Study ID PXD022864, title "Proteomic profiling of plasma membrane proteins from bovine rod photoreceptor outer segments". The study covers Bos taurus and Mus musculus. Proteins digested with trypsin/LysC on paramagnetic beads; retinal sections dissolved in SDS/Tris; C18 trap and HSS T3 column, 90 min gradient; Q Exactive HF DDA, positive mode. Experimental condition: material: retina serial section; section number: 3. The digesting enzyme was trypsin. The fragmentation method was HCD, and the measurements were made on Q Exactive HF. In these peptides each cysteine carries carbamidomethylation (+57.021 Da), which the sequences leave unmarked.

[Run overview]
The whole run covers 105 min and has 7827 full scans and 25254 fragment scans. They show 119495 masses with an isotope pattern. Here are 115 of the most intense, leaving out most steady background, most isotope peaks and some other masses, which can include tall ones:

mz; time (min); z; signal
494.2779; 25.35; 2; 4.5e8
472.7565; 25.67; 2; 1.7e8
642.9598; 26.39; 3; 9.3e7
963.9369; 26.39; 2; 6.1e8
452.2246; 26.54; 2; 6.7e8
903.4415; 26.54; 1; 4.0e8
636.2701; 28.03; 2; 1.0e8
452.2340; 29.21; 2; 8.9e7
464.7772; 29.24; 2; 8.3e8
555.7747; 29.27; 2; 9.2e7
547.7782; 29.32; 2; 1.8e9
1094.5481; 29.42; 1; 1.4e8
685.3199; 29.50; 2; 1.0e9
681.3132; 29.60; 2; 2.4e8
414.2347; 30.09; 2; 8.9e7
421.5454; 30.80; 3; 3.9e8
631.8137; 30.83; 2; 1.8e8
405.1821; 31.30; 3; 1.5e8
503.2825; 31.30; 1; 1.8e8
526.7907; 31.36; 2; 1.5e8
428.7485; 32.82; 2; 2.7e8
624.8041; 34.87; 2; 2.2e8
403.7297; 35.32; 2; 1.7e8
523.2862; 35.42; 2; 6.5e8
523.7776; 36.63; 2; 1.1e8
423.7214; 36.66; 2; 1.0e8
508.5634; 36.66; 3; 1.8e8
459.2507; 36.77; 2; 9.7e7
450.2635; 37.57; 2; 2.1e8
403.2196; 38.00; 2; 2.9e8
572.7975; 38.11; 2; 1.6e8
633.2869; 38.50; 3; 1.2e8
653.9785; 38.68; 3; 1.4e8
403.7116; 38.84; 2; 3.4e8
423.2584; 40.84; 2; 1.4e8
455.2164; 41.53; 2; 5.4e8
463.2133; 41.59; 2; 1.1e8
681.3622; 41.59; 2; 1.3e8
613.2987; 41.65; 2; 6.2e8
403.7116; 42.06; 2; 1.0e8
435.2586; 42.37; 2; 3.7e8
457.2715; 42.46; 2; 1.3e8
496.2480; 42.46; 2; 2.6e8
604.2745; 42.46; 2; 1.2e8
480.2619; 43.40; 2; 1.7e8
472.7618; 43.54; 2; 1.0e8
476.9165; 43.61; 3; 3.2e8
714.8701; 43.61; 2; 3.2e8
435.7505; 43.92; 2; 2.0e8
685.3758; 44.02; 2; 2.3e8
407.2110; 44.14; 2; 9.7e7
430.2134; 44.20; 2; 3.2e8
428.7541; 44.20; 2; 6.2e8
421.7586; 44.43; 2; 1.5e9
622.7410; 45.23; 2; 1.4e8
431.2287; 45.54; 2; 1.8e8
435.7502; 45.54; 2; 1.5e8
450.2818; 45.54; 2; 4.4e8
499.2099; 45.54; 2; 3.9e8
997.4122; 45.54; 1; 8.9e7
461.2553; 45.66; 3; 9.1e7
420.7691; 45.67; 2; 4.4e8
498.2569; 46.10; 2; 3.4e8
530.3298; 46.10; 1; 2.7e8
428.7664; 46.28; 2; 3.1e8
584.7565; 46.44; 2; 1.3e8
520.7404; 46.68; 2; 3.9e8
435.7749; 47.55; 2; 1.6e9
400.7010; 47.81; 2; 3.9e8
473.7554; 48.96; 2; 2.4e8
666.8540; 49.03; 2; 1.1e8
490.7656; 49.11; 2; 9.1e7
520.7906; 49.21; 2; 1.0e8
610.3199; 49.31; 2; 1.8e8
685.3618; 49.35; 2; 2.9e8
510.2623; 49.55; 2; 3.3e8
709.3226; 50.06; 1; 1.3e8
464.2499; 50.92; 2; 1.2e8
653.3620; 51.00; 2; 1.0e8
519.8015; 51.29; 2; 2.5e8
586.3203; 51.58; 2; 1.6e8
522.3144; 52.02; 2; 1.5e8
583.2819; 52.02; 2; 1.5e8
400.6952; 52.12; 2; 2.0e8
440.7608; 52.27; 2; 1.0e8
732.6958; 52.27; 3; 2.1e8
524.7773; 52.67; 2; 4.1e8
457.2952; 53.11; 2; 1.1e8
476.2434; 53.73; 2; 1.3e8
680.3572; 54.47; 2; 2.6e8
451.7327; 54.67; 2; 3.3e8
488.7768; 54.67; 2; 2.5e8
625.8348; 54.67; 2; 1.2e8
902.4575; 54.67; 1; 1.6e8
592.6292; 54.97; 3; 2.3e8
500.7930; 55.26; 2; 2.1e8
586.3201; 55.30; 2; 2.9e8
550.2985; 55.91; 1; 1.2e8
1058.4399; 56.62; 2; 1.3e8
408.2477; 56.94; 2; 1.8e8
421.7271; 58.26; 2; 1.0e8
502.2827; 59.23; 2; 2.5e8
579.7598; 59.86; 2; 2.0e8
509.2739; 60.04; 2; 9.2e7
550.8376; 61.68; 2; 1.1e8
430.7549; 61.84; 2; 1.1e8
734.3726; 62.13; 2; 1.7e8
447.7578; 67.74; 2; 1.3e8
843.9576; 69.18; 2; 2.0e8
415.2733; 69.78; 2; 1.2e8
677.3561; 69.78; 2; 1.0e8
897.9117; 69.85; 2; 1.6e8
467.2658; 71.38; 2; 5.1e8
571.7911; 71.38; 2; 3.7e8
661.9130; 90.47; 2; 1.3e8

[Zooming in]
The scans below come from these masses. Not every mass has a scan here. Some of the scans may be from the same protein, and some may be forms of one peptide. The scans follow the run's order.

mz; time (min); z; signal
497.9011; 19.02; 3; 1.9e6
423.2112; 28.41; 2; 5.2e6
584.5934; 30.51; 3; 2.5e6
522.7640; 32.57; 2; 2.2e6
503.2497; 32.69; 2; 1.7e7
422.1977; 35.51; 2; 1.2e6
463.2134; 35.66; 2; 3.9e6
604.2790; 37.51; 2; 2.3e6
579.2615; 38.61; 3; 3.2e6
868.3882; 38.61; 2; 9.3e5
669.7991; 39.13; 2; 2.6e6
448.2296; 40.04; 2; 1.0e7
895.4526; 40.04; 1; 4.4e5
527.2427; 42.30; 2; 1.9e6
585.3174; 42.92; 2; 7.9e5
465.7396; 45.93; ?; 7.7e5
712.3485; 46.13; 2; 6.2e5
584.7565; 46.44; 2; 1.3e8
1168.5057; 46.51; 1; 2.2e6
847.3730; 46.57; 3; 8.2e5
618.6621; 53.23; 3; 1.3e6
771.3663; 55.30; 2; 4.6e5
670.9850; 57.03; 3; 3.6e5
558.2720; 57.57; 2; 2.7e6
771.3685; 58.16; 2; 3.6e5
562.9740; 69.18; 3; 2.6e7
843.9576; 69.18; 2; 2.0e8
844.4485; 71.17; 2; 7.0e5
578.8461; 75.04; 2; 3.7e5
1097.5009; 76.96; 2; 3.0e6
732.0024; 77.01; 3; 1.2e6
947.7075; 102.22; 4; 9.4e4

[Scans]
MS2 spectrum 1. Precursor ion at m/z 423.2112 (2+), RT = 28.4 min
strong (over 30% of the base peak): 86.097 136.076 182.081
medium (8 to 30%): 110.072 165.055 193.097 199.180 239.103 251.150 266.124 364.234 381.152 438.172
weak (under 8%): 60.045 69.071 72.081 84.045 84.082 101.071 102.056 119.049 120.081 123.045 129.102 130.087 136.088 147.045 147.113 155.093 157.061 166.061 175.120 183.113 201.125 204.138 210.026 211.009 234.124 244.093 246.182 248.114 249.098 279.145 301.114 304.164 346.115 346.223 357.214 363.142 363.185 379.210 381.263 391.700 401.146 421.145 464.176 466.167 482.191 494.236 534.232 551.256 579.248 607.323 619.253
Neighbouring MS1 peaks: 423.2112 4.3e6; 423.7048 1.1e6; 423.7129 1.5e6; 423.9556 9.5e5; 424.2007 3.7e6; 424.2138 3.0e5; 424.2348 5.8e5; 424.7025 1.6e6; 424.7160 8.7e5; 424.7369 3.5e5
Shortlist:
1. IIHQDGY [0.70]
Protein: Guanine nucleotide-binding protein G(t) subunit alpha-1 (Gnat1, P20612) (or a close relative), if the peptide is right
Explained peaks: 182.081 y1+, 239.103 y2+, 482.191 y4+, 619.253 y5+, 364.234 b3+, 607.323 b5+, 304.164 b5++, 464.176 y4-H2O+, 346.223 b3-H2O+, 199.180 a2+, 244.093 QD internal, 251.150 IH internal, 266.124 HQ internal, 301.114 QDG internal, 379.210 IHQ internal, 381.152 HQD internal, 438.172 HQDG internal, 494.236 IHQD internal, 84.045 immonium Q-NH3, 86.097 immonium L/I, 101.071 immonium Q, 110.072 immonium H, 136.076 immonium Y

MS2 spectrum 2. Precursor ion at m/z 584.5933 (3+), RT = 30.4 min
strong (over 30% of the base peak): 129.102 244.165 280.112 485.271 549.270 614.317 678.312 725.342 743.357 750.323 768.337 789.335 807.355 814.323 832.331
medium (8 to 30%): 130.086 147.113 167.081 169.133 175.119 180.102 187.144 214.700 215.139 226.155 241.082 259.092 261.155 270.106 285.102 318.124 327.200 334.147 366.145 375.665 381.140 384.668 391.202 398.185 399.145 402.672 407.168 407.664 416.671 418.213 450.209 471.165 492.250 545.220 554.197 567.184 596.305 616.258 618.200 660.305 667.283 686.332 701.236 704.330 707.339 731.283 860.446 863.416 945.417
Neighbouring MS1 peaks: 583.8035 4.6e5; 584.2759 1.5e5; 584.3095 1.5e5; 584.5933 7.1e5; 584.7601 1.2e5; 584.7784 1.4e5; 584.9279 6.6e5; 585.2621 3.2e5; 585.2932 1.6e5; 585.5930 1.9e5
Shortlist:
1. LMHM[Dioxidation]ADTIEEGTM[Oxidation]PK [0.55]
2. LM[Dioxidation]HMADTIEEGTM[Oxidation]PK [0.30]
Too few site-determining ions to place the modification firmly.
Protein: Guanine nucleotide-binding protein G(t) subunit alpha-1 (Gnat1, P20612)
Explained peaks (first sequence): 147.113 y1+, 244.165 y2+, 391.202 y3+, 492.250 y4+, 549.270 y5+, 678.312 y6+, 807.355 y7+, 545.220 b4+, 616.258 b5+, 731.283 b6+, 366.145 b6++, 832.331 b7+, 416.671 b7++, 945.417 b8+, 129.102 y1-H2O+, 130.086 y1-NH3+, 226.155 y2-H2O+, 327.200 y3-CH4SO+, 485.271 y5-CH4SO+, 614.317 y6-CH4SO+, 660.305 y6-H2O+, 743.357 y7-CH4SO+, 814.323 b7-H2O+, 407.664 b7-H2O++, 187.144 TI-CO internal, 215.139 TI internal, 241.082 EE-H2O internal, 259.092 EE internal

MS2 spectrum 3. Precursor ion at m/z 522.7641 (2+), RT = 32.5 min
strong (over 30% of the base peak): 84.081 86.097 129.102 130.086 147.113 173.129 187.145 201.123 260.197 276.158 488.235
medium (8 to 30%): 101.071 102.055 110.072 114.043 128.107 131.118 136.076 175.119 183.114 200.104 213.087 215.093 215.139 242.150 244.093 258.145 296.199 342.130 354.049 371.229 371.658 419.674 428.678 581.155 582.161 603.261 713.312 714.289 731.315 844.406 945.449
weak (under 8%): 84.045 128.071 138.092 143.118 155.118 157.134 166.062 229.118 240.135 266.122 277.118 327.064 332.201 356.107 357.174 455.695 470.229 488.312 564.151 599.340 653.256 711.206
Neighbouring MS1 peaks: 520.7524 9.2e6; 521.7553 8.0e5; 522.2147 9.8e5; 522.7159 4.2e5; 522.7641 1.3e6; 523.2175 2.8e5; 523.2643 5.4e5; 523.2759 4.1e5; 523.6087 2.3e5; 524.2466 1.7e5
Shortlist:
1. VTLQDPDEK [0.99]
Protein: NADH-cytochrome b5 reductase 1 (Cyb5r1, Q9DB73)
Explained peaks: 147.113 y1+, 276.158 y2+, 488.235 y4+, 603.261 y5+, 731.315 y6+, 844.406 y7+, 945.449 y8+, 201.123 b2+, 129.102 y1-H2O+, 130.086 y1-NH3+, 258.145 y2-H2O+, 470.229 y4-H2O+, 713.312 y6-H2O+, 714.289 y6-NH3+, 183.114 b2-H2O+, 296.199 b3-H2O+, 173.129 a2+, 187.145 TL-CO internal, 213.087 DP internal, 215.139 TL internal, 242.150 LQ internal, 244.093 QD internal, 342.130 PDE internal, 357.174 LQD internal, 84.045 immonium E-H2O, 84.081 immonium K-NH3, 86.097 immonium L/I, 101.071 immonium Q, 102.055 immonium E

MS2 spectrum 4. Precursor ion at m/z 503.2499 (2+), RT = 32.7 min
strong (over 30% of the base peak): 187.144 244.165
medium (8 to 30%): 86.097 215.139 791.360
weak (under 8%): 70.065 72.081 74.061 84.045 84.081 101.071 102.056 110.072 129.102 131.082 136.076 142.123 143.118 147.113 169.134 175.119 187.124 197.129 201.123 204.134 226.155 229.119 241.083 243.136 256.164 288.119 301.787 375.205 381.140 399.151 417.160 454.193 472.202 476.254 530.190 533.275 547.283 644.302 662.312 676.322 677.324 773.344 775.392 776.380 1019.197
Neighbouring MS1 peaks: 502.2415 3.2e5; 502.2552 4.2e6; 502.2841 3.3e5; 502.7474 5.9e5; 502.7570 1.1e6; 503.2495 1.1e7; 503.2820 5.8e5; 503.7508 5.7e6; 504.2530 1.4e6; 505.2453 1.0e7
Shortlist:
1. TIEEGTMPK [0.99]
Protein: Guanine nucleotide-binding protein G(t) subunit alpha-1 (Gnat1, P20612)
Explained peaks: 147.113 y1+, 244.165 y2+, 375.205 y3+, 476.254 y4+, 533.275 y5+, 662.312 y6+, 791.360 y7+, 215.139 b2+, 129.102 y1-H2O+, 226.155 y2-H2O+, 644.302 y6-H2O+, 773.344 y7-H2O+, 197.129 b2-H2O+, 74.061 a1+, 187.144 a2+, 243.136 IE internal, 288.119 EGT internal, 417.160 EEGT internal, 70.065 immonium P, 84.045 immonium E-H2O, 84.081 immonium K-NH3, 86.097 immonium L/I, 102.056 immonium E

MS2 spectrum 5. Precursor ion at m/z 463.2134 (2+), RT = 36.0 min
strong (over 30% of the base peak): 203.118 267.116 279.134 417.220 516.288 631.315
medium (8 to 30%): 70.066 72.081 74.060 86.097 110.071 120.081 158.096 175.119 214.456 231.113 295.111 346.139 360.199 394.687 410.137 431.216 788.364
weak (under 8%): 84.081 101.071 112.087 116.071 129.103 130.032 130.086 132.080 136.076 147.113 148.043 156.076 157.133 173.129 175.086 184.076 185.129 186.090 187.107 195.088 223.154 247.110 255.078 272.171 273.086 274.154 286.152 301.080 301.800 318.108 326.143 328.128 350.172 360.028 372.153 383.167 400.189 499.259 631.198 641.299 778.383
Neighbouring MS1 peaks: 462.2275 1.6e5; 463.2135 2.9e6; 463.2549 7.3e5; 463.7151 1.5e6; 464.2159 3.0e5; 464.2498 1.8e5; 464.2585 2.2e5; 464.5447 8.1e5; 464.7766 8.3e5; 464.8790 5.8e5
Shortlist:
1. M[Oxidation]FDVGGQR [0.99]
Protein: Guanine nucleotide-binding protein G(t) subunit alpha-1 (Gnat1, P20612) (or a close relative)
Explained peaks: 175.119 y1+, 360.199 y3+, 417.220 y4+, 516.288 y5+, 631.315 y6+, 778.383 y7+, 295.111 b2+, 410.137 b3+, 286.152 y2-NH3+, 400.189 y4-NH3+, 499.259 y5-NH3+, 231.113 b2-CH4SO+, 346.139 b3-CH4SO+, 267.116 a2+, 431.216 p-CH4SO++, 72.081 immonium V, 101.071 immonium Q, 112.087 immonium R-NH3, 120.081 immonium F

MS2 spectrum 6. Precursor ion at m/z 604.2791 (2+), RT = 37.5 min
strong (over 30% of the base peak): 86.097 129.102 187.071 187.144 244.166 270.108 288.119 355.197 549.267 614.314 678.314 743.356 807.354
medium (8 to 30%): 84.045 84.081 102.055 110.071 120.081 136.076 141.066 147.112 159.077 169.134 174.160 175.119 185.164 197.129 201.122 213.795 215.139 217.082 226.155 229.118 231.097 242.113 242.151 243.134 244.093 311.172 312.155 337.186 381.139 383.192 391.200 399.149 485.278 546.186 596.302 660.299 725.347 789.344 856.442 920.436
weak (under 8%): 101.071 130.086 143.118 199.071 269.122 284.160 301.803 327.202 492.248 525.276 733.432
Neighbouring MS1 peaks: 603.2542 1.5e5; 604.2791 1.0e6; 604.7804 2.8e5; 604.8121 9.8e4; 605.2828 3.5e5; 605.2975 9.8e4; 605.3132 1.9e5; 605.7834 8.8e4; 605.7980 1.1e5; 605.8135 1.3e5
Compared with scan 4, this peptide measures about 202.06 Da heavier. Recurring here: that scan's y1+ and y2+. Moved by the same mass: scan 4's y4+ to 678.314 (y6+ here).
Shortlist:
1. ADTIEEGTM[Oxidation]PK [0.99]
Protein: Guanine nucleotide-binding protein G(t) subunit alpha-1 (Gnat1, P20612)
Explained peaks: 147.112 y1+, 244.166 y2+, 391.200 y3+, 492.248 y4+, 549.267 y5+, 678.314 y6+, 807.354 y7+, 920.436 y8+, 187.071 b2+, 288.119 b3+, 129.102 y1-H2O+, 130.086 y1-NH3+, 226.155 y2-H2O+, 327.202 y3-CH4SO+, 614.314 y6-CH4SO+, 660.299 y6-H2O+, 743.356 y7-CH4SO+, 789.344 y7-H2O+, 856.442 y8-CH4SO+, 270.108 b3-H2O+, 383.192 b4-H2O+, 159.077 a2+, 187.144 TI-CO internal, 197.129 TI-H2O internal, 199.071 DT-H2O internal, 215.139 TI internal, 217.082 DT internal, 243.134 IE internal, 84.045 immonium E-H2O, 84.081 immonium K-NH3, 86.097 immonium L/I, 102.055 immonium E

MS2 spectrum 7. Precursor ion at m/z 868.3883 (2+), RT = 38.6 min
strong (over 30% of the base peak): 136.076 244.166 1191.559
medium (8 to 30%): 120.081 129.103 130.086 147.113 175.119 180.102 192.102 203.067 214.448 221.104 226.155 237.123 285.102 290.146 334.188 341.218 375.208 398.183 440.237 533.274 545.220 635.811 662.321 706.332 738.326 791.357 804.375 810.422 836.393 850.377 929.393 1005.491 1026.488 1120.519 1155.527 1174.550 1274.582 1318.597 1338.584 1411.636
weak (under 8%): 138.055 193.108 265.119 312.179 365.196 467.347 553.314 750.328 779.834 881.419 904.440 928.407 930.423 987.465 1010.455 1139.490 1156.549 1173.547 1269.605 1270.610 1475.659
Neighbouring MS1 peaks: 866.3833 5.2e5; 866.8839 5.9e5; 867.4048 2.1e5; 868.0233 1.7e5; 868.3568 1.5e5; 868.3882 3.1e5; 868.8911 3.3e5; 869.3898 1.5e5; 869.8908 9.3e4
Compared with scan 4, this peptide measures about 730.28 Da heavier. Shared peaks include scan 4's y1+, y2+, y3+, y5+, y6+ and y7+.
Shortlist:
1. LM[Oxidation]HM[Oxidation]ADTIEEGTMPK [0.99]
Protein: Guanine nucleotide-binding protein G(t) subunit alpha-1 (Gnat1, P20612)
Explained peaks: 147.113 y1+, 244.166 y2+, 375.208 y3+, 533.274 y5+, 662.321 y6+, 791.357 y7+, 904.440 y8+, 1005.491 y9+, 1120.519 y10+, 1191.559 y11+, 1338.584 y12+, 1475.659 y13+, 738.326 y13++, 398.183 b3+, 545.220 b4+, 129.103 y1-H2O+, 130.086 y1-NH3+, 226.155 y2-H2O+, 987.465 y9-H2O+, 1173.547 y11-H2O+, 1174.550 y11-NH3+, 706.332 y13-CH4SO++, 334.188 b3-CH4SO+, 881.419 b8-CH4SO+, 1010.455 b9-CH4SO+, 836.393 p-CH4SO++

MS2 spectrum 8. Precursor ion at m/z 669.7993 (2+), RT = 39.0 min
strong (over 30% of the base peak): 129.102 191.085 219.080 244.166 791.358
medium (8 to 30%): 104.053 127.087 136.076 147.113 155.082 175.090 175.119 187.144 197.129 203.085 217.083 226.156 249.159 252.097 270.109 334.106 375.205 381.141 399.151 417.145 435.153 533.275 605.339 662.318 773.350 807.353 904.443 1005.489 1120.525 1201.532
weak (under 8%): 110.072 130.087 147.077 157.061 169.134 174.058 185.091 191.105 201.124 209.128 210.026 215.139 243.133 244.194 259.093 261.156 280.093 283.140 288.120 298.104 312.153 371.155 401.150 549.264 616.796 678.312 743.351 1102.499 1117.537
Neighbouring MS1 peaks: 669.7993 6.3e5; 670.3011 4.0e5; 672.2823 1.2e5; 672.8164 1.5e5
Against scan 7, this peptide measures about 397.18 Da lighter. Shared peaks include that scan's y2+, y3+, y5+, y6+, y7+, y8+, y9+ and y10+.
Shortlist:
1. M[Oxidation]ADTIEEGTMPK [0.99]
Protein: Guanine nucleotide-binding protein G(t) subunit alpha-1 (Gnat1, P20612)
Explained peaks: 147.113 y1+, 244.166 y2+, 375.205 y3+, 533.275 y5+, 662.318 y6+, 791.358 y7+, 904.443 y8+, 1005.489 y9+, 1120.525 y10+, 219.080 b2+, 334.106 b3+, 435.153 b4+, 129.102 y1-H2O+, 130.087 y1-NH3+, 226.156 y2-H2O+, 773.350 y7-H2O+, 1102.499 y10-H2O+, 155.082 b2-CH4SO+, 270.109 b3-CH4SO+, 371.155 b4-CH4SO+, 417.145 b4-H2O+, 191.085 a2+, 187.144 TI-CO internal, 197.129 TI-H2O internal, 215.139 TI internal, 217.083 DT internal, 243.133 IE internal, 259.093 EE internal, 288.120 ADT internal, 104.053 immonium M

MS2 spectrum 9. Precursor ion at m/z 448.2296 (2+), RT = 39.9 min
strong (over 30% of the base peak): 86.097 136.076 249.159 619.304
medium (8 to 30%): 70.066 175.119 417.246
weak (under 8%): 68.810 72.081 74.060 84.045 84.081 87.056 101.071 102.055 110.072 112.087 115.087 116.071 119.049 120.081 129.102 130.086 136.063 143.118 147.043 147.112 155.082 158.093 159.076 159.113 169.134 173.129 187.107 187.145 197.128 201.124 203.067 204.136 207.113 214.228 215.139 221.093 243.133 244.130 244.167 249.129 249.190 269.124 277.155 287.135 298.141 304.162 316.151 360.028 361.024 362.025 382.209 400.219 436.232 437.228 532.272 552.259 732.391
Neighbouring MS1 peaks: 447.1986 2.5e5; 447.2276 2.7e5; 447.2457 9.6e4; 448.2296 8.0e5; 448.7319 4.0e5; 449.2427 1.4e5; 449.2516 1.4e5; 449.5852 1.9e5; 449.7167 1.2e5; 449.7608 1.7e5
Shortlist:
1. YLSDLER [0.99]
Protein: Guanine nucleotide-binding protein G(t) subunit alpha-1 (Gnat1, P20612) (or a close relative)
Explained peaks: 175.119 y1+, 304.162 y2+, 417.246 y3+, 532.272 y4+, 619.304 y5+, 732.391 y6+, 277.155 b2+, 158.093 y1-NH3+, 287.135 y2-NH3+, 400.219 y3-NH3+, 249.159 a2+, 173.129 LS-CO internal, 201.124 LS internal, 203.067 SD internal, 215.139 LE-CO internal, 243.133 LE internal, 298.141 LSD-H2O internal, 316.151 LSD internal, 84.045 immonium E-H2O, 86.097 immonium L/I, 102.055 immonium E, 112.087 immonium R-NH3, 136.076 immonium Y

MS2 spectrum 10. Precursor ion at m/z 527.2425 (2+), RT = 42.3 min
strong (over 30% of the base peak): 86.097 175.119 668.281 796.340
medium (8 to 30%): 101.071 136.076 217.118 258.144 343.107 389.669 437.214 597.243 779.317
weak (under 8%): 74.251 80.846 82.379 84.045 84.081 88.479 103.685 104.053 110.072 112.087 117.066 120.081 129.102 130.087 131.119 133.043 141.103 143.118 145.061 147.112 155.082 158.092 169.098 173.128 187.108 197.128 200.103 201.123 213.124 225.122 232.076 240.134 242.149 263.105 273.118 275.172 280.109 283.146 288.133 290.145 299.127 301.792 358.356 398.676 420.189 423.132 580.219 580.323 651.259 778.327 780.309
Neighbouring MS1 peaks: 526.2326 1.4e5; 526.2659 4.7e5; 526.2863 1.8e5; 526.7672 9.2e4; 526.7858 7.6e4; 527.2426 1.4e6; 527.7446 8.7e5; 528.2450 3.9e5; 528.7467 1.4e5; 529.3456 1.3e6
Shortlist:
1. SGIQACFDR [0.99]
Protein: Guanine nucleotide-binding protein G(t) subunit alpha-1 (Gnat1, P20612)
Explained peaks: 175.119 y1+, 290.145 y2+, 437.214 y3+, 597.243 y4+, 299.127 y4++, 668.281 y5+, 796.340 y6+, 398.676 y6++, 145.061 b2+, 258.144 b3+, 158.092 y1-NH3+, 273.118 y2-NH3+, 420.189 y3-NH3+, 580.219 y4-NH3+, 651.259 y5-NH3+, 778.327 y6-H2O+, 779.317 y6-NH3+, 389.669 y6-H2O++, 240.134 b3-H2O+, 117.066 a2+, 200.103 QA internal, 232.076 AC internal, 242.149 IQ internal, 263.105 FD internal, 423.132 CFD internal, 84.045 immonium Q-NH3, 86.097 immonium L/I, 101.071 immonium Q, 112.087 immonium R-NH3, 120.081 immonium F, 133.043 immonium C(cam)

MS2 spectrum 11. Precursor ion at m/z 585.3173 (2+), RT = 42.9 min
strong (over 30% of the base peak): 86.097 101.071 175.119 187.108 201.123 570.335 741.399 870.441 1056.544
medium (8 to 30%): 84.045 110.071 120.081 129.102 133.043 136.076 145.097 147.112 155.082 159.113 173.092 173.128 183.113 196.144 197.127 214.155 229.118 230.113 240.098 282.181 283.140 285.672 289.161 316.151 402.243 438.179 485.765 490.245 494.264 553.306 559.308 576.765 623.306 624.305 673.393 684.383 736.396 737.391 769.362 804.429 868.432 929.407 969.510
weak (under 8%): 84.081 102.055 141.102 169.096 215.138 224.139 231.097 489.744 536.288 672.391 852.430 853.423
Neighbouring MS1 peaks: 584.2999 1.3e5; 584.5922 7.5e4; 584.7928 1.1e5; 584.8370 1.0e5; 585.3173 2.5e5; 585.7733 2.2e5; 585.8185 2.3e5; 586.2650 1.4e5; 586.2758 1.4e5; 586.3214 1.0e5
Shortlist:
1. ISVEGNPALNR [0.99]
Protein: Cytoplasmic dynein 1 intermediate chain 2 (Dync1i2, O88487)
Explained peaks: 175.119 y1+, 289.161 y2+, 402.243 y3+, 570.335 y5+, 285.672 y5++, 684.383 y6+, 741.399 y7+, 870.441 y8+, 969.510 y9+, 1056.544 y10+, 201.123 b2+, 553.306 y5-NH3+, 852.430 y8-H2O+, 853.423 y8-NH3+, 183.113 b2-H2O+, 282.181 b3-H2O+, 173.128 a2+, 141.102 PA-CO internal, 159.113 SV-CO internal, 169.096 PA internal, 187.108 SV internal, 229.118 VE internal, 283.140 NPA internal, 316.151 SVE internal, 84.045 immonium E-H2O, 86.097 immonium L/I, 102.055 immonium E

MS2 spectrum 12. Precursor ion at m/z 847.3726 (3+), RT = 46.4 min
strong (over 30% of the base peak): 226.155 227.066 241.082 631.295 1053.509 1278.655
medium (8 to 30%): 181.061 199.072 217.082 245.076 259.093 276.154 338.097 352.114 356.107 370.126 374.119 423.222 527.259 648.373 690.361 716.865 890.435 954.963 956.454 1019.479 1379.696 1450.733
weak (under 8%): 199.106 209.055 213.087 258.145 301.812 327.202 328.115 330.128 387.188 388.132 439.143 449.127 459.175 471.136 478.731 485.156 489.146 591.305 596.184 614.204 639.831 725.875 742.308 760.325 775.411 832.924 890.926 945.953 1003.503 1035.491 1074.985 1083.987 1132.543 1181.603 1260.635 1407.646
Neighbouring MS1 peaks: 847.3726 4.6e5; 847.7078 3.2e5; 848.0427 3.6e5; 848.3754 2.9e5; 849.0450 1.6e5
Shortlist:
1. EDEEEEDDVATPKPPVEPEEEK [0.99]
Protein: Cytoplasmic dynein 1 intermediate chain 2 (Dync1i2, O88487)
Explained peaks: 276.154 y2+, 631.295 y5+, 760.325 y6+, 956.454 y8+, 478.731 y8++, 1053.509 y9+, 527.259 y9++, 1181.603 y10+, 591.305 y10++, 1278.655 y11+, 639.831 y11++, 1379.696 y12+, 690.361 y12++, 1450.733 y13+, 725.875 y13++, 775.411 y14++, 832.924 y15++, 890.435 y16++, 954.963 y17++, 1019.479 y18++, 1083.987 y19++, 245.076 b2+, 374.119 b3+, 258.145 y2-H2O+, 387.188 y3-H2O+, 1035.491 y9-H2O+, 1260.635 y11-H2O+, 716.865 y13-H2O++, 945.953 y17-H2O++, 1074.985 y19-H2O++, 227.066 b2-H2O+, 356.107 b3-H2O+, 485.156 b4-H2O+, 217.082 a2+, 199.106 TP internal, 226.155 PK internal, 241.082 EE-H2O internal, 259.093 EE internal, 327.202 TPK internal, 330.128 DDV internal, 370.126 EEE-H2O internal, 388.132 EEE internal, 423.222 PPVE internal, 459.175 EDDV internal, 489.146 EEDD internal, 648.373 PKPPVE internal

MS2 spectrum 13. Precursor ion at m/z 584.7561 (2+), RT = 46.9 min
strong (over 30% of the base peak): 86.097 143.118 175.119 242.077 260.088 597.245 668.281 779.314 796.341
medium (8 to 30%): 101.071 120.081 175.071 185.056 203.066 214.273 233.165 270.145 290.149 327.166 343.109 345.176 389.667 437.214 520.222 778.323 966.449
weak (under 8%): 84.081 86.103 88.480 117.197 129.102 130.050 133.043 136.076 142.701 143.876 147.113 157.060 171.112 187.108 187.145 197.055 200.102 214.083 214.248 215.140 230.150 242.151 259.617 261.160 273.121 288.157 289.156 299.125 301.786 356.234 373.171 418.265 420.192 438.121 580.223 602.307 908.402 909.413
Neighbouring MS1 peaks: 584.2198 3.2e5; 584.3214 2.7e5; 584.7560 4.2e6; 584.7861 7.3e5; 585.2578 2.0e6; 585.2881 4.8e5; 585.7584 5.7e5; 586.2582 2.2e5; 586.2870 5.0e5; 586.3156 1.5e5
Compared with scan 10, this peptide measures about 115.03 Da heavier. Shared peaks include scan 10's y1+, y2+, y3+, y4+, y5+ and y6+. Shifted by that mass: that scan's b2+ to 260.088 (b3+ here), b3+ to 373.171 (b4+ here).
Shortlist:
1. DSGIQACFDR [0.99]
Protein: Guanine nucleotide-binding protein G(t) subunit alpha-1 (Gnat1, P20612)
Explained peaks: 175.119 y1+, 290.149 y2+, 437.214 y3+, 597.245 y4+, 668.281 y5+, 796.341 y6+, 966.449 y8+, 203.066 b2+, 260.088 b3+, 373.171 b4+, 273.121 y2-NH3+, 420.192 y3-NH3+, 580.223 y4-NH3+, 778.323 y6-H2O+, 779.314 y6-NH3+, 389.667 y6-H2O++, 185.056 b2-H2O+, 242.077 b3-H2O+, 175.071 a2+, 345.176 a4+, 143.118 GI-CO internal, 171.112 GI internal, 200.102 QA internal, 242.151 IQ internal, 86.097 immonium L/I, 101.071 immonium Q, 120.081 immonium F, 133.043 immonium C(cam)

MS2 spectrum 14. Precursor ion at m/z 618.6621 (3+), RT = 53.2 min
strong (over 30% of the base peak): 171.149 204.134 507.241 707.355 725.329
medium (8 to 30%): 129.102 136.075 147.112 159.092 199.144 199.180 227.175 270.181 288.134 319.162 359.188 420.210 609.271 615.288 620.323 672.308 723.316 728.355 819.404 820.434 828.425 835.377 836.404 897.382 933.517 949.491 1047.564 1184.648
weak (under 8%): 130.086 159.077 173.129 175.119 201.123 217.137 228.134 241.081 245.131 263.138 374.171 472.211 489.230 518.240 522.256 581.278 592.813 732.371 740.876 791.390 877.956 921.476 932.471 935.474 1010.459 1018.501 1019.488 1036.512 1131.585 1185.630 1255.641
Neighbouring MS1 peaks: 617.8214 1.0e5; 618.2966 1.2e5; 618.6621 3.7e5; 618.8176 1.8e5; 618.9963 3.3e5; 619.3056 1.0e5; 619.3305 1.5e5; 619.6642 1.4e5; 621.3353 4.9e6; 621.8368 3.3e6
Shortlist:
1. VVGTQNAHNLISISTDGK [0.99]
Protein: Cytoplasmic dynein 1 intermediate chain 2 (Dync1i2, O88487)
Explained peaks: 147.112 y1+, 204.134 y2+, 319.162 y3+, 420.210 y4+, 507.241 y5+, 620.323 y6+, 707.355 y7+, 820.434 y8+, 933.517 y9+, 1047.564 y10+, 592.813 y11++, 1255.641 y12+, 828.425 y16++, 877.956 y17++, 199.144 b2+, 129.102 y1-H2O+, 130.086 y1-NH3+, 489.230 y5-H2O+, 740.876 y14-NH3++, 791.390 y15-NH3++, 819.404 y16-H2O++, 171.149 a2+, 159.077 GT internal, 173.129 IS-CO internal, 199.180 LI-CO internal, 201.123 IS internal, 227.175 LI internal, 228.134 NL internal

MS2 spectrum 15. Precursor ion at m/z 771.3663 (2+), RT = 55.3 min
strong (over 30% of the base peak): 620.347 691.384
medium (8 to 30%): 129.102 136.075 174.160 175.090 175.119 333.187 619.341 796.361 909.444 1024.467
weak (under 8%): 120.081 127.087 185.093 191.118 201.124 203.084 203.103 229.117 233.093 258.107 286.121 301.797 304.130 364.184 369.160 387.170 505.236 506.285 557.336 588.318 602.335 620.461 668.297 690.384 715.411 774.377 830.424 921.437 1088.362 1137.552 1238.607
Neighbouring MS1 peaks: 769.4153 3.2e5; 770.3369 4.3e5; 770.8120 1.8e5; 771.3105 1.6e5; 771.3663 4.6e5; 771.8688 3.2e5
Shortlist:
1. AMTTLN[Deamidated]IQYGDSAR [0.99]
Protein: Guanine nucleotide-binding protein G(t) subunit alpha-1 (Gnat1, P20612)
Explained peaks: 175.119 y1+, 333.187 y3+, 505.236 y5+, 668.297 y6+, 796.361 y7+, 909.444 y8+, 1024.467 y9+, 1137.552 y10+, 1238.607 y11+, 203.084 b2+, 304.130 b3+, 286.121 b3-H2O+, 387.170 b4-H2O+, 175.090 a2+, 136.075 immonium Y

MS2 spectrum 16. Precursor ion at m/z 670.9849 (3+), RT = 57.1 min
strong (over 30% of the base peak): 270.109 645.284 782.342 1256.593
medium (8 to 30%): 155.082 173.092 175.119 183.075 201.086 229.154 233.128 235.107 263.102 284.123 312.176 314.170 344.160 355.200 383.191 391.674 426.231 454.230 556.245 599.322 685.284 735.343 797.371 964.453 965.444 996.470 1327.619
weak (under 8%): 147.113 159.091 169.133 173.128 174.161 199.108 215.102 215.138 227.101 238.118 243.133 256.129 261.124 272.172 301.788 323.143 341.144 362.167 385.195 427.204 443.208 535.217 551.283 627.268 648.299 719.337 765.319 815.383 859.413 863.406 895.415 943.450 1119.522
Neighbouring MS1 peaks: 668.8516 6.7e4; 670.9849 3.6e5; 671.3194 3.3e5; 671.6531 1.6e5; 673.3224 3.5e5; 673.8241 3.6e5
Shortlist:
1. EATPGDIAPYTIPEEDRH [0.99]
Protein: Importin-7 (Ipo7, Q9EPL8)
Explained peaks: 312.176 y2+, 427.204 y3+, 556.245 y4+, 685.284 y5+, 782.342 y6+, 391.674 y6++, 895.415 y7+, 996.470 y8+, 1256.593 y10+, 1327.619 y11+, 201.086 b2+, 765.319 y6-NH3+, 183.075 b2-H2O+, 284.123 b3-H2O+, 173.092 a2+, 238.118 TPG-H2O internal, 256.129 TPG internal, 270.109 PGD internal, 344.160 PYT-H2O internal, 362.167 PYT internal, 383.191 PGDI internal, 454.230 PGDIA internal, 551.283 PGDIAP internal, 627.268 PEEDR internal

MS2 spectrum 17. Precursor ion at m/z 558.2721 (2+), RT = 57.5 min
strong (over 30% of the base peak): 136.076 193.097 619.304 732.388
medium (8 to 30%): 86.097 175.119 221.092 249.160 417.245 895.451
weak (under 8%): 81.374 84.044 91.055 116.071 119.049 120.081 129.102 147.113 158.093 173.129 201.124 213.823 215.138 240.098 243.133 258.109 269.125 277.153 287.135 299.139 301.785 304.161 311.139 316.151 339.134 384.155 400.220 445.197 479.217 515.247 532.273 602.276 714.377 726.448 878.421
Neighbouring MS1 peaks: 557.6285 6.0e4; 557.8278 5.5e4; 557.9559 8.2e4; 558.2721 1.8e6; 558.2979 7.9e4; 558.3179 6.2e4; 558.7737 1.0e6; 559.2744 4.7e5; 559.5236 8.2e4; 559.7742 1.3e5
Compared with scan 9, the neutral mass is about 220.09 Da heavier. Recurring here: that scan's y1+, y2+, y3+, y4+, y5+ and y6+.
Shortlist:
1. GYYLSDLER [0.99]
Protein: Guanine nucleotide-binding protein G(t) subunit alpha-1 (Gnat1, P20612)
Explained peaks: 175.119 y1+, 304.161 y2+, 417.245 y3+, 532.273 y4+, 619.304 y5+, 732.388 y6+, 895.451 y7+, 221.092 b2+, 384.155 b3+, 158.093 y1-NH3+, 287.135 y2-NH3+, 400.220 y3-NH3+, 515.247 y4-NH3+, 602.276 y5-NH3+, 714.377 y6-H2O+, 878.421 y7-NH3+, 193.097 a2+, 173.129 LS-CO internal, 201.124 LS internal, 215.138 LE-CO internal, 243.133 LE internal, 249.160 YL-CO internal, 277.153 YL internal, 316.151 LSD internal, 479.217 YLSD internal, 84.044 immonium E-H2O, 86.097 immonium L/I, 136.076 immonium Y

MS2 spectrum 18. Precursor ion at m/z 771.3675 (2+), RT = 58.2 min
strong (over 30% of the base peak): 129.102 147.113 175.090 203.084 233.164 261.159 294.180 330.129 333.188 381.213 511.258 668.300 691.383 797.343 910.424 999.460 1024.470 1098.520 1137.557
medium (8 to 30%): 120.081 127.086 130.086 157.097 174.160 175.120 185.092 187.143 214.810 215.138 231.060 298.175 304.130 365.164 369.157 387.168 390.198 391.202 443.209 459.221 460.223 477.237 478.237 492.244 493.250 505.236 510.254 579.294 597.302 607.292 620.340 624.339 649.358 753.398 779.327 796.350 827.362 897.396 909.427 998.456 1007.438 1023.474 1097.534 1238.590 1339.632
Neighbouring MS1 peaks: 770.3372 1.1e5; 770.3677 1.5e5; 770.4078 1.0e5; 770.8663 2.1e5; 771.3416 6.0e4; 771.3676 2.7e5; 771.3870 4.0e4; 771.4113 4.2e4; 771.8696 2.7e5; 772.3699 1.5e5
The same precursor as scan 15, but 3 min later. A modification may sit on another residue here, which would move the fragments between the two sites. Shared peaks include that scan's b3+, y1+, y3+, y5+, y6+, y9+, y10+ and y11+.
Shortlist:
1. AMTTLNIQ[Deamidated]YGDSAR [0.95]
Protein: Guanine nucleotide-binding protein G(t) subunit alpha-1 (Gnat1, P20612)
Explained peaks: 175.120 y1+, 333.188 y3+, 505.236 y5+, 668.300 y6+, 797.343 y7+, 910.424 y8+, 1024.470 y9+, 1137.557 y10+, 1238.590 y11+, 1339.632 y12+, 203.084 b2+, 304.130 b3+, 779.327 y7-H2O+, 1007.438 y9-NH3+, 387.168 b4-H2O+, 175.090 a2+

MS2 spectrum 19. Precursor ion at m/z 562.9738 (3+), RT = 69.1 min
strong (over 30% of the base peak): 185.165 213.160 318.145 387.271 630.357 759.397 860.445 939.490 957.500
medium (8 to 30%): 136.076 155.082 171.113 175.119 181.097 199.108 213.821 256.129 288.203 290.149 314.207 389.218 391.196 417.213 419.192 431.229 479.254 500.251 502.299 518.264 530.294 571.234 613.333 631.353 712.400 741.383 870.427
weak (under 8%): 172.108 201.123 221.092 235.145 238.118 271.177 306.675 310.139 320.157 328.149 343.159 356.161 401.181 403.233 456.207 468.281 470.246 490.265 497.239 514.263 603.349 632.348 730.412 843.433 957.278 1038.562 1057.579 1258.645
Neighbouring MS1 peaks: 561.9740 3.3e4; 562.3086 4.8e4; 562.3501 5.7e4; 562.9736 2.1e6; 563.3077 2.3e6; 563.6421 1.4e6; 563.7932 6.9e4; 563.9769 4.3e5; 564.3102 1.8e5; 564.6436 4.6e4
Shortlist:
1. LVTPGYVPTEQDVLR [0.99]
Protein: Guanine nucleotide-binding protein G(t) subunit alpha-1 (Gnat1, P20612)
Explained peaks: 175.119 y1+, 288.203 y2+, 387.271 y3+, 502.299 y4+, 630.357 y5+, 759.397 y6+, 860.445 y7+, 957.500 y8+, 479.254 y8++, 213.160 b2+, 314.207 b3+, 468.281 b5+, 730.412 b7+, 271.177 y2-NH3+, 306.675 y5-H2O++, 741.383 y6-H2O+, 939.490 y8-H2O+, 470.246 y8-H2O++, 1038.562 y9-H2O+, 1258.645 y11-H2O+, 613.333 b6-H2O+, 712.400 b7-H2O+, 185.165 a2+, 155.082 PG internal, 171.113 TP-CO internal, 181.097 TP-H2O internal, 199.108 TP internal, 201.123 VT internal, 221.092 GY internal, 238.118 TPG-H2O internal, 256.129 TPG internal, 310.139 PTE-H2O internal, 318.145 PGY internal, 328.149 PTE internal, 343.159 QDV internal, 417.213 PGYV internal, 419.192 TPGY internal, 456.207 PTEQ internal, 514.263 PGYVP internal, 571.234 PTEQD internal, 136.076 immonium Y

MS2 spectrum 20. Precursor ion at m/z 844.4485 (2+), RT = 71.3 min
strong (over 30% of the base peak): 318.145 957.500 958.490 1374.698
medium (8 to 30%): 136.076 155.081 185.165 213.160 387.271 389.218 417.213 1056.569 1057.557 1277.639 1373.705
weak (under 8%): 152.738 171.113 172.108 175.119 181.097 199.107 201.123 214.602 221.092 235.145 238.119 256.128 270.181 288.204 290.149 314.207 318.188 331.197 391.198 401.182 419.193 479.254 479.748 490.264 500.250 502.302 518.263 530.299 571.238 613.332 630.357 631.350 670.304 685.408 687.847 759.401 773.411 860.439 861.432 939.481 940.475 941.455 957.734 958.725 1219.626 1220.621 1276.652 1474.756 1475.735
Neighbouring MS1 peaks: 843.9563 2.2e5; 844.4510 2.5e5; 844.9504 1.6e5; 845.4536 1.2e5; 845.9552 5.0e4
Shortlist: none found

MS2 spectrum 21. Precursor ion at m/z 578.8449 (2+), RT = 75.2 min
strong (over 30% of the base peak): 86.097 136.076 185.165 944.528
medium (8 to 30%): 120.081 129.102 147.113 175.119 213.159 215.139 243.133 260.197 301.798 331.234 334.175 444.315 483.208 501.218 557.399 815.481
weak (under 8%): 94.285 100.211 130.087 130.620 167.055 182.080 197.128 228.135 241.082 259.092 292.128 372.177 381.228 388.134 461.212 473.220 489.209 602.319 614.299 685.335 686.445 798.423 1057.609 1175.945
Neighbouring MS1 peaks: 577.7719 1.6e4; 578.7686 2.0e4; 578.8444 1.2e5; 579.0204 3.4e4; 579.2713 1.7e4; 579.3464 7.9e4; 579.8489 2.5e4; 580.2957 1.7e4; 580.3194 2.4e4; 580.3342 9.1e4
Shortlist:
1. VLEEELLALK [0.99]
Protein: 3-hydroxyisobutyryl-CoA hydrolase, mitochondrial (Hibch, Q8QZS1)
Explained peaks: 147.113 y1+, 260.197 y2+, 331.234 y3+, 444.315 y4+, 557.399 y5+, 686.445 y6+, 815.481 y7+, 944.528 y8+, 1057.609 y9+, 213.159 b2+, 129.102 y1-H2O+, 130.087 y1-NH3+, 185.165 a2+, 215.139 LE-CO internal, 241.082 EE-H2O internal, 243.133 LE internal, 259.092 EE internal, 372.177 LEE internal, 388.134 EEE internal, 501.218 LEEE internal, 86.097 immonium L/I

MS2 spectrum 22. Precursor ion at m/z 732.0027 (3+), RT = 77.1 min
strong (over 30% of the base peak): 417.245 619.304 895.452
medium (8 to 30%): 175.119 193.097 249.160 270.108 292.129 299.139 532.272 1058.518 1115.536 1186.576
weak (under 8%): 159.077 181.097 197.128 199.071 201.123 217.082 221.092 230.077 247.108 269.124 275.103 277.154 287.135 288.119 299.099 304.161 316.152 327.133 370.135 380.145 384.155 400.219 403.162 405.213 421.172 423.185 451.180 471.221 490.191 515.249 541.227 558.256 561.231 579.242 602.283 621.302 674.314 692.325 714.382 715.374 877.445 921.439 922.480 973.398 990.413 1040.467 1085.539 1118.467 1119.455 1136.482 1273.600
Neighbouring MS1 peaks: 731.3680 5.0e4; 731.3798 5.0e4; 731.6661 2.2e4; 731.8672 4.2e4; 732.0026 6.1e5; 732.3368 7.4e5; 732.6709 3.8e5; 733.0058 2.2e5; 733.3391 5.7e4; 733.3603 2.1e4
Compared with scan 17, this peptide measures about 1078.46 Da heavier. Shared peaks include scan 17's y1+, y2+, y3+, y4+, y5+ and y7+.
Shortlist:
1. ASEYQLNDSAGYYLSDLER [0.99]
Protein: Guanine nucleotide-binding protein G(t) subunit alpha-1 (Gnat1, P20612)
Explained peaks: 175.119 y1+, 304.161 y2+, 417.245 y3+, 532.272 y4+, 619.304 y5+, 895.452 y7+, 1058.518 y8+, 1115.536 y9+, 1186.576 y10+, 1273.600 y11+, 159.077 b2+, 288.119 b3+, 451.180 b4+, 579.242 b5+, 692.325 b6+, 1136.482 b11+, 287.135 y2-NH3+, 400.219 y3-NH3+, 515.249 y4-NH3+, 602.283 y5-NH3+, 714.382 y6-H2O+, 877.445 y7-H2O+, 270.108 b3-H2O+, 561.231 b5-H2O+, 674.314 b6-H2O+, 990.413 b9-H2O+, 1118.467 b11-H2O+, 1119.455 b11-NH3+, 423.185 a4+, 193.097 GY-CO internal, 199.071 SE-H2O internal, 201.123 LS internal, 217.082 SE internal, 221.092 GY internal, 230.077 ND internal, 249.160 YL-CO internal, 277.154 YL internal, 292.129 YQ internal, 299.139 YY-CO internal, 316.152 LSD internal, 327.133 YY internal, 380.145 SEY internal, 384.155 GYY internal, 403.162 EYQ-H2O internal, 405.213 YQL internal, 421.172 EYQ internal, 471.221 QLND internal

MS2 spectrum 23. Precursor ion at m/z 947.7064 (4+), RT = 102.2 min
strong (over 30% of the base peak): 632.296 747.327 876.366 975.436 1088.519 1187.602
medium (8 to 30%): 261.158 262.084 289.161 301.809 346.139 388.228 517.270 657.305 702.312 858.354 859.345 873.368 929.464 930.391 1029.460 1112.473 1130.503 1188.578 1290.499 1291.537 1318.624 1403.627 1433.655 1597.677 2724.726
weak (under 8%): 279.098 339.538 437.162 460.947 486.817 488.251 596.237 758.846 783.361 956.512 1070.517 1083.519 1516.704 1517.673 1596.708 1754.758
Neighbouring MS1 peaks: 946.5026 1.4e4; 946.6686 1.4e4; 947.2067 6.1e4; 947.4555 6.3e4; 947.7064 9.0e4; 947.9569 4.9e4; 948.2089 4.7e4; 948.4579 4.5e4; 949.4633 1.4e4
Shortlist:
1. WIHCFEGVTCIIFIAALSAYDMVLVEDDEVNR at M+2 [0.99]
Protein: Guanine nucleotide-binding protein G(t) subunit alpha-1 (Gnat1, P20612)
Explained peaks: 289.161 y2+, 388.228 y3+, 517.270 y4+, 632.296 y5+, 747.327 y6+, 876.366 y7+, 975.436 y8+, 1088.519 y9+, 1187.602 y10+, 1318.624 y11+, 1433.655 y12+, 1596.708 y13+, 873.368 b6+, 930.391 b7+, 1029.460 b8+, 1130.503 b9+, 1403.627 b11+, 702.312 b11++, 1516.704 b12+, 758.846 b12++, 858.354 y7-H2O+, 859.345 y7-NH3+, 1070.517 y9-H2O+, 261.158 IF internal, 262.084 TC internal, 279.098 YD internal, 346.139 DMV internal, 437.162 SAYD internal, 488.251 TCII internal

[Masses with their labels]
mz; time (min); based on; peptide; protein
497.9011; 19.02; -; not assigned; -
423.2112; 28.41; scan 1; IIHQDGY (uncertain); Gnat1 (or a close relative), if the peptide is right
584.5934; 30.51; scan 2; LMHM[Dioxidation]ADTIEEGTM[Oxidation]PK (site uncertain); Gnat1
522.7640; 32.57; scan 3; VTLQDPDEK; Cyb5r1
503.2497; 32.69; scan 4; TIEEGTMPK; Gnat1
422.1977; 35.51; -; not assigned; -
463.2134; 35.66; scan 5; M[Oxidation]FDVGGQR; Gnat1 (or a close relative)
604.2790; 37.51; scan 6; ADTIEEGTM[Oxidation]PK; Gnat1
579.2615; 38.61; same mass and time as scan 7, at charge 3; LM[Oxidation]HM[Oxidation]ADTIEEGTMPK; Gnat1
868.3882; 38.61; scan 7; LM[Oxidation]HM[Oxidation]ADTIEEGTMPK; Gnat1
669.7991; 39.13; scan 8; M[Oxidation]ADTIEEGTMPK; Gnat1
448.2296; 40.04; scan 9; YLSDLER; Gnat1 (or a close relative)
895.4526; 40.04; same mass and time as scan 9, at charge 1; YLSDLER; Gnat1 (or a close relative)
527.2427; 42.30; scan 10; SGIQACFDR; Gnat1
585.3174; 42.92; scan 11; ISVEGNPALNR; Dync1i2
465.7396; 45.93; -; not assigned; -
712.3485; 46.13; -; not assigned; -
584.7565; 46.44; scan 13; DSGIQACFDR; Gnat1
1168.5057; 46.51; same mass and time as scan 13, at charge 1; DSGIQACFDR; Gnat1
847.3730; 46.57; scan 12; EDEEEEDDVATPKPPVEPEEEK; Dync1i2
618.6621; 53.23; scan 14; VVGTQNAHNLISISTDGK; Dync1i2
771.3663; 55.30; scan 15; AMTTLN[Deamidated]IQYGDSAR; Gnat1
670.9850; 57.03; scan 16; EATPGDIAPYTIPEEDRH; Ipo7
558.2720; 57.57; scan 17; GYYLSDLER; Gnat1
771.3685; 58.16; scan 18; AMTTLNIQ[Deamidated]YGDSAR; Gnat1
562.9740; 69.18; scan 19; LVTPGYVPTEQDVLR; Gnat1
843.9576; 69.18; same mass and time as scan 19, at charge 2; LVTPGYVPTEQDVLR; Gnat1
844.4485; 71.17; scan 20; not assigned; -
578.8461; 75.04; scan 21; VLEEELLALK; Hibch
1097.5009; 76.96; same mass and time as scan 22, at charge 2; ASEYQLNDSAGYYLSDLER; Gnat1
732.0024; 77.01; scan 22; ASEYQLNDSAGYYLSDLER; Gnat1
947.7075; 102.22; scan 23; WIHCFEGVTCIIFIAALSAYDMVLVEDDEVNR at M+2; Gnat1

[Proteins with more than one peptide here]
- Scans 2, 4, 5, 6, 7, 8, 9, 10, 13, 15, 17, 18, 19, 22 and 23: 13 peptides of Guanine nucleotide-binding protein G(t) subunit alpha-1 (Gnat1, P20612). These scans cover residues 83-96, 103-117, 129-172, 194-201 and 207-238 of its 350 residues. 2 of the peptides could also come from a close relative. Scan 1 may belong here too.
- Scans 11, 12 and 14: 3 peptides of Cytoplasmic dynein 1 intermediate chain 2 (Dync1i2, O88487). These scans cover residues 144-165, 363-380 and 539-549 of its 612 residues.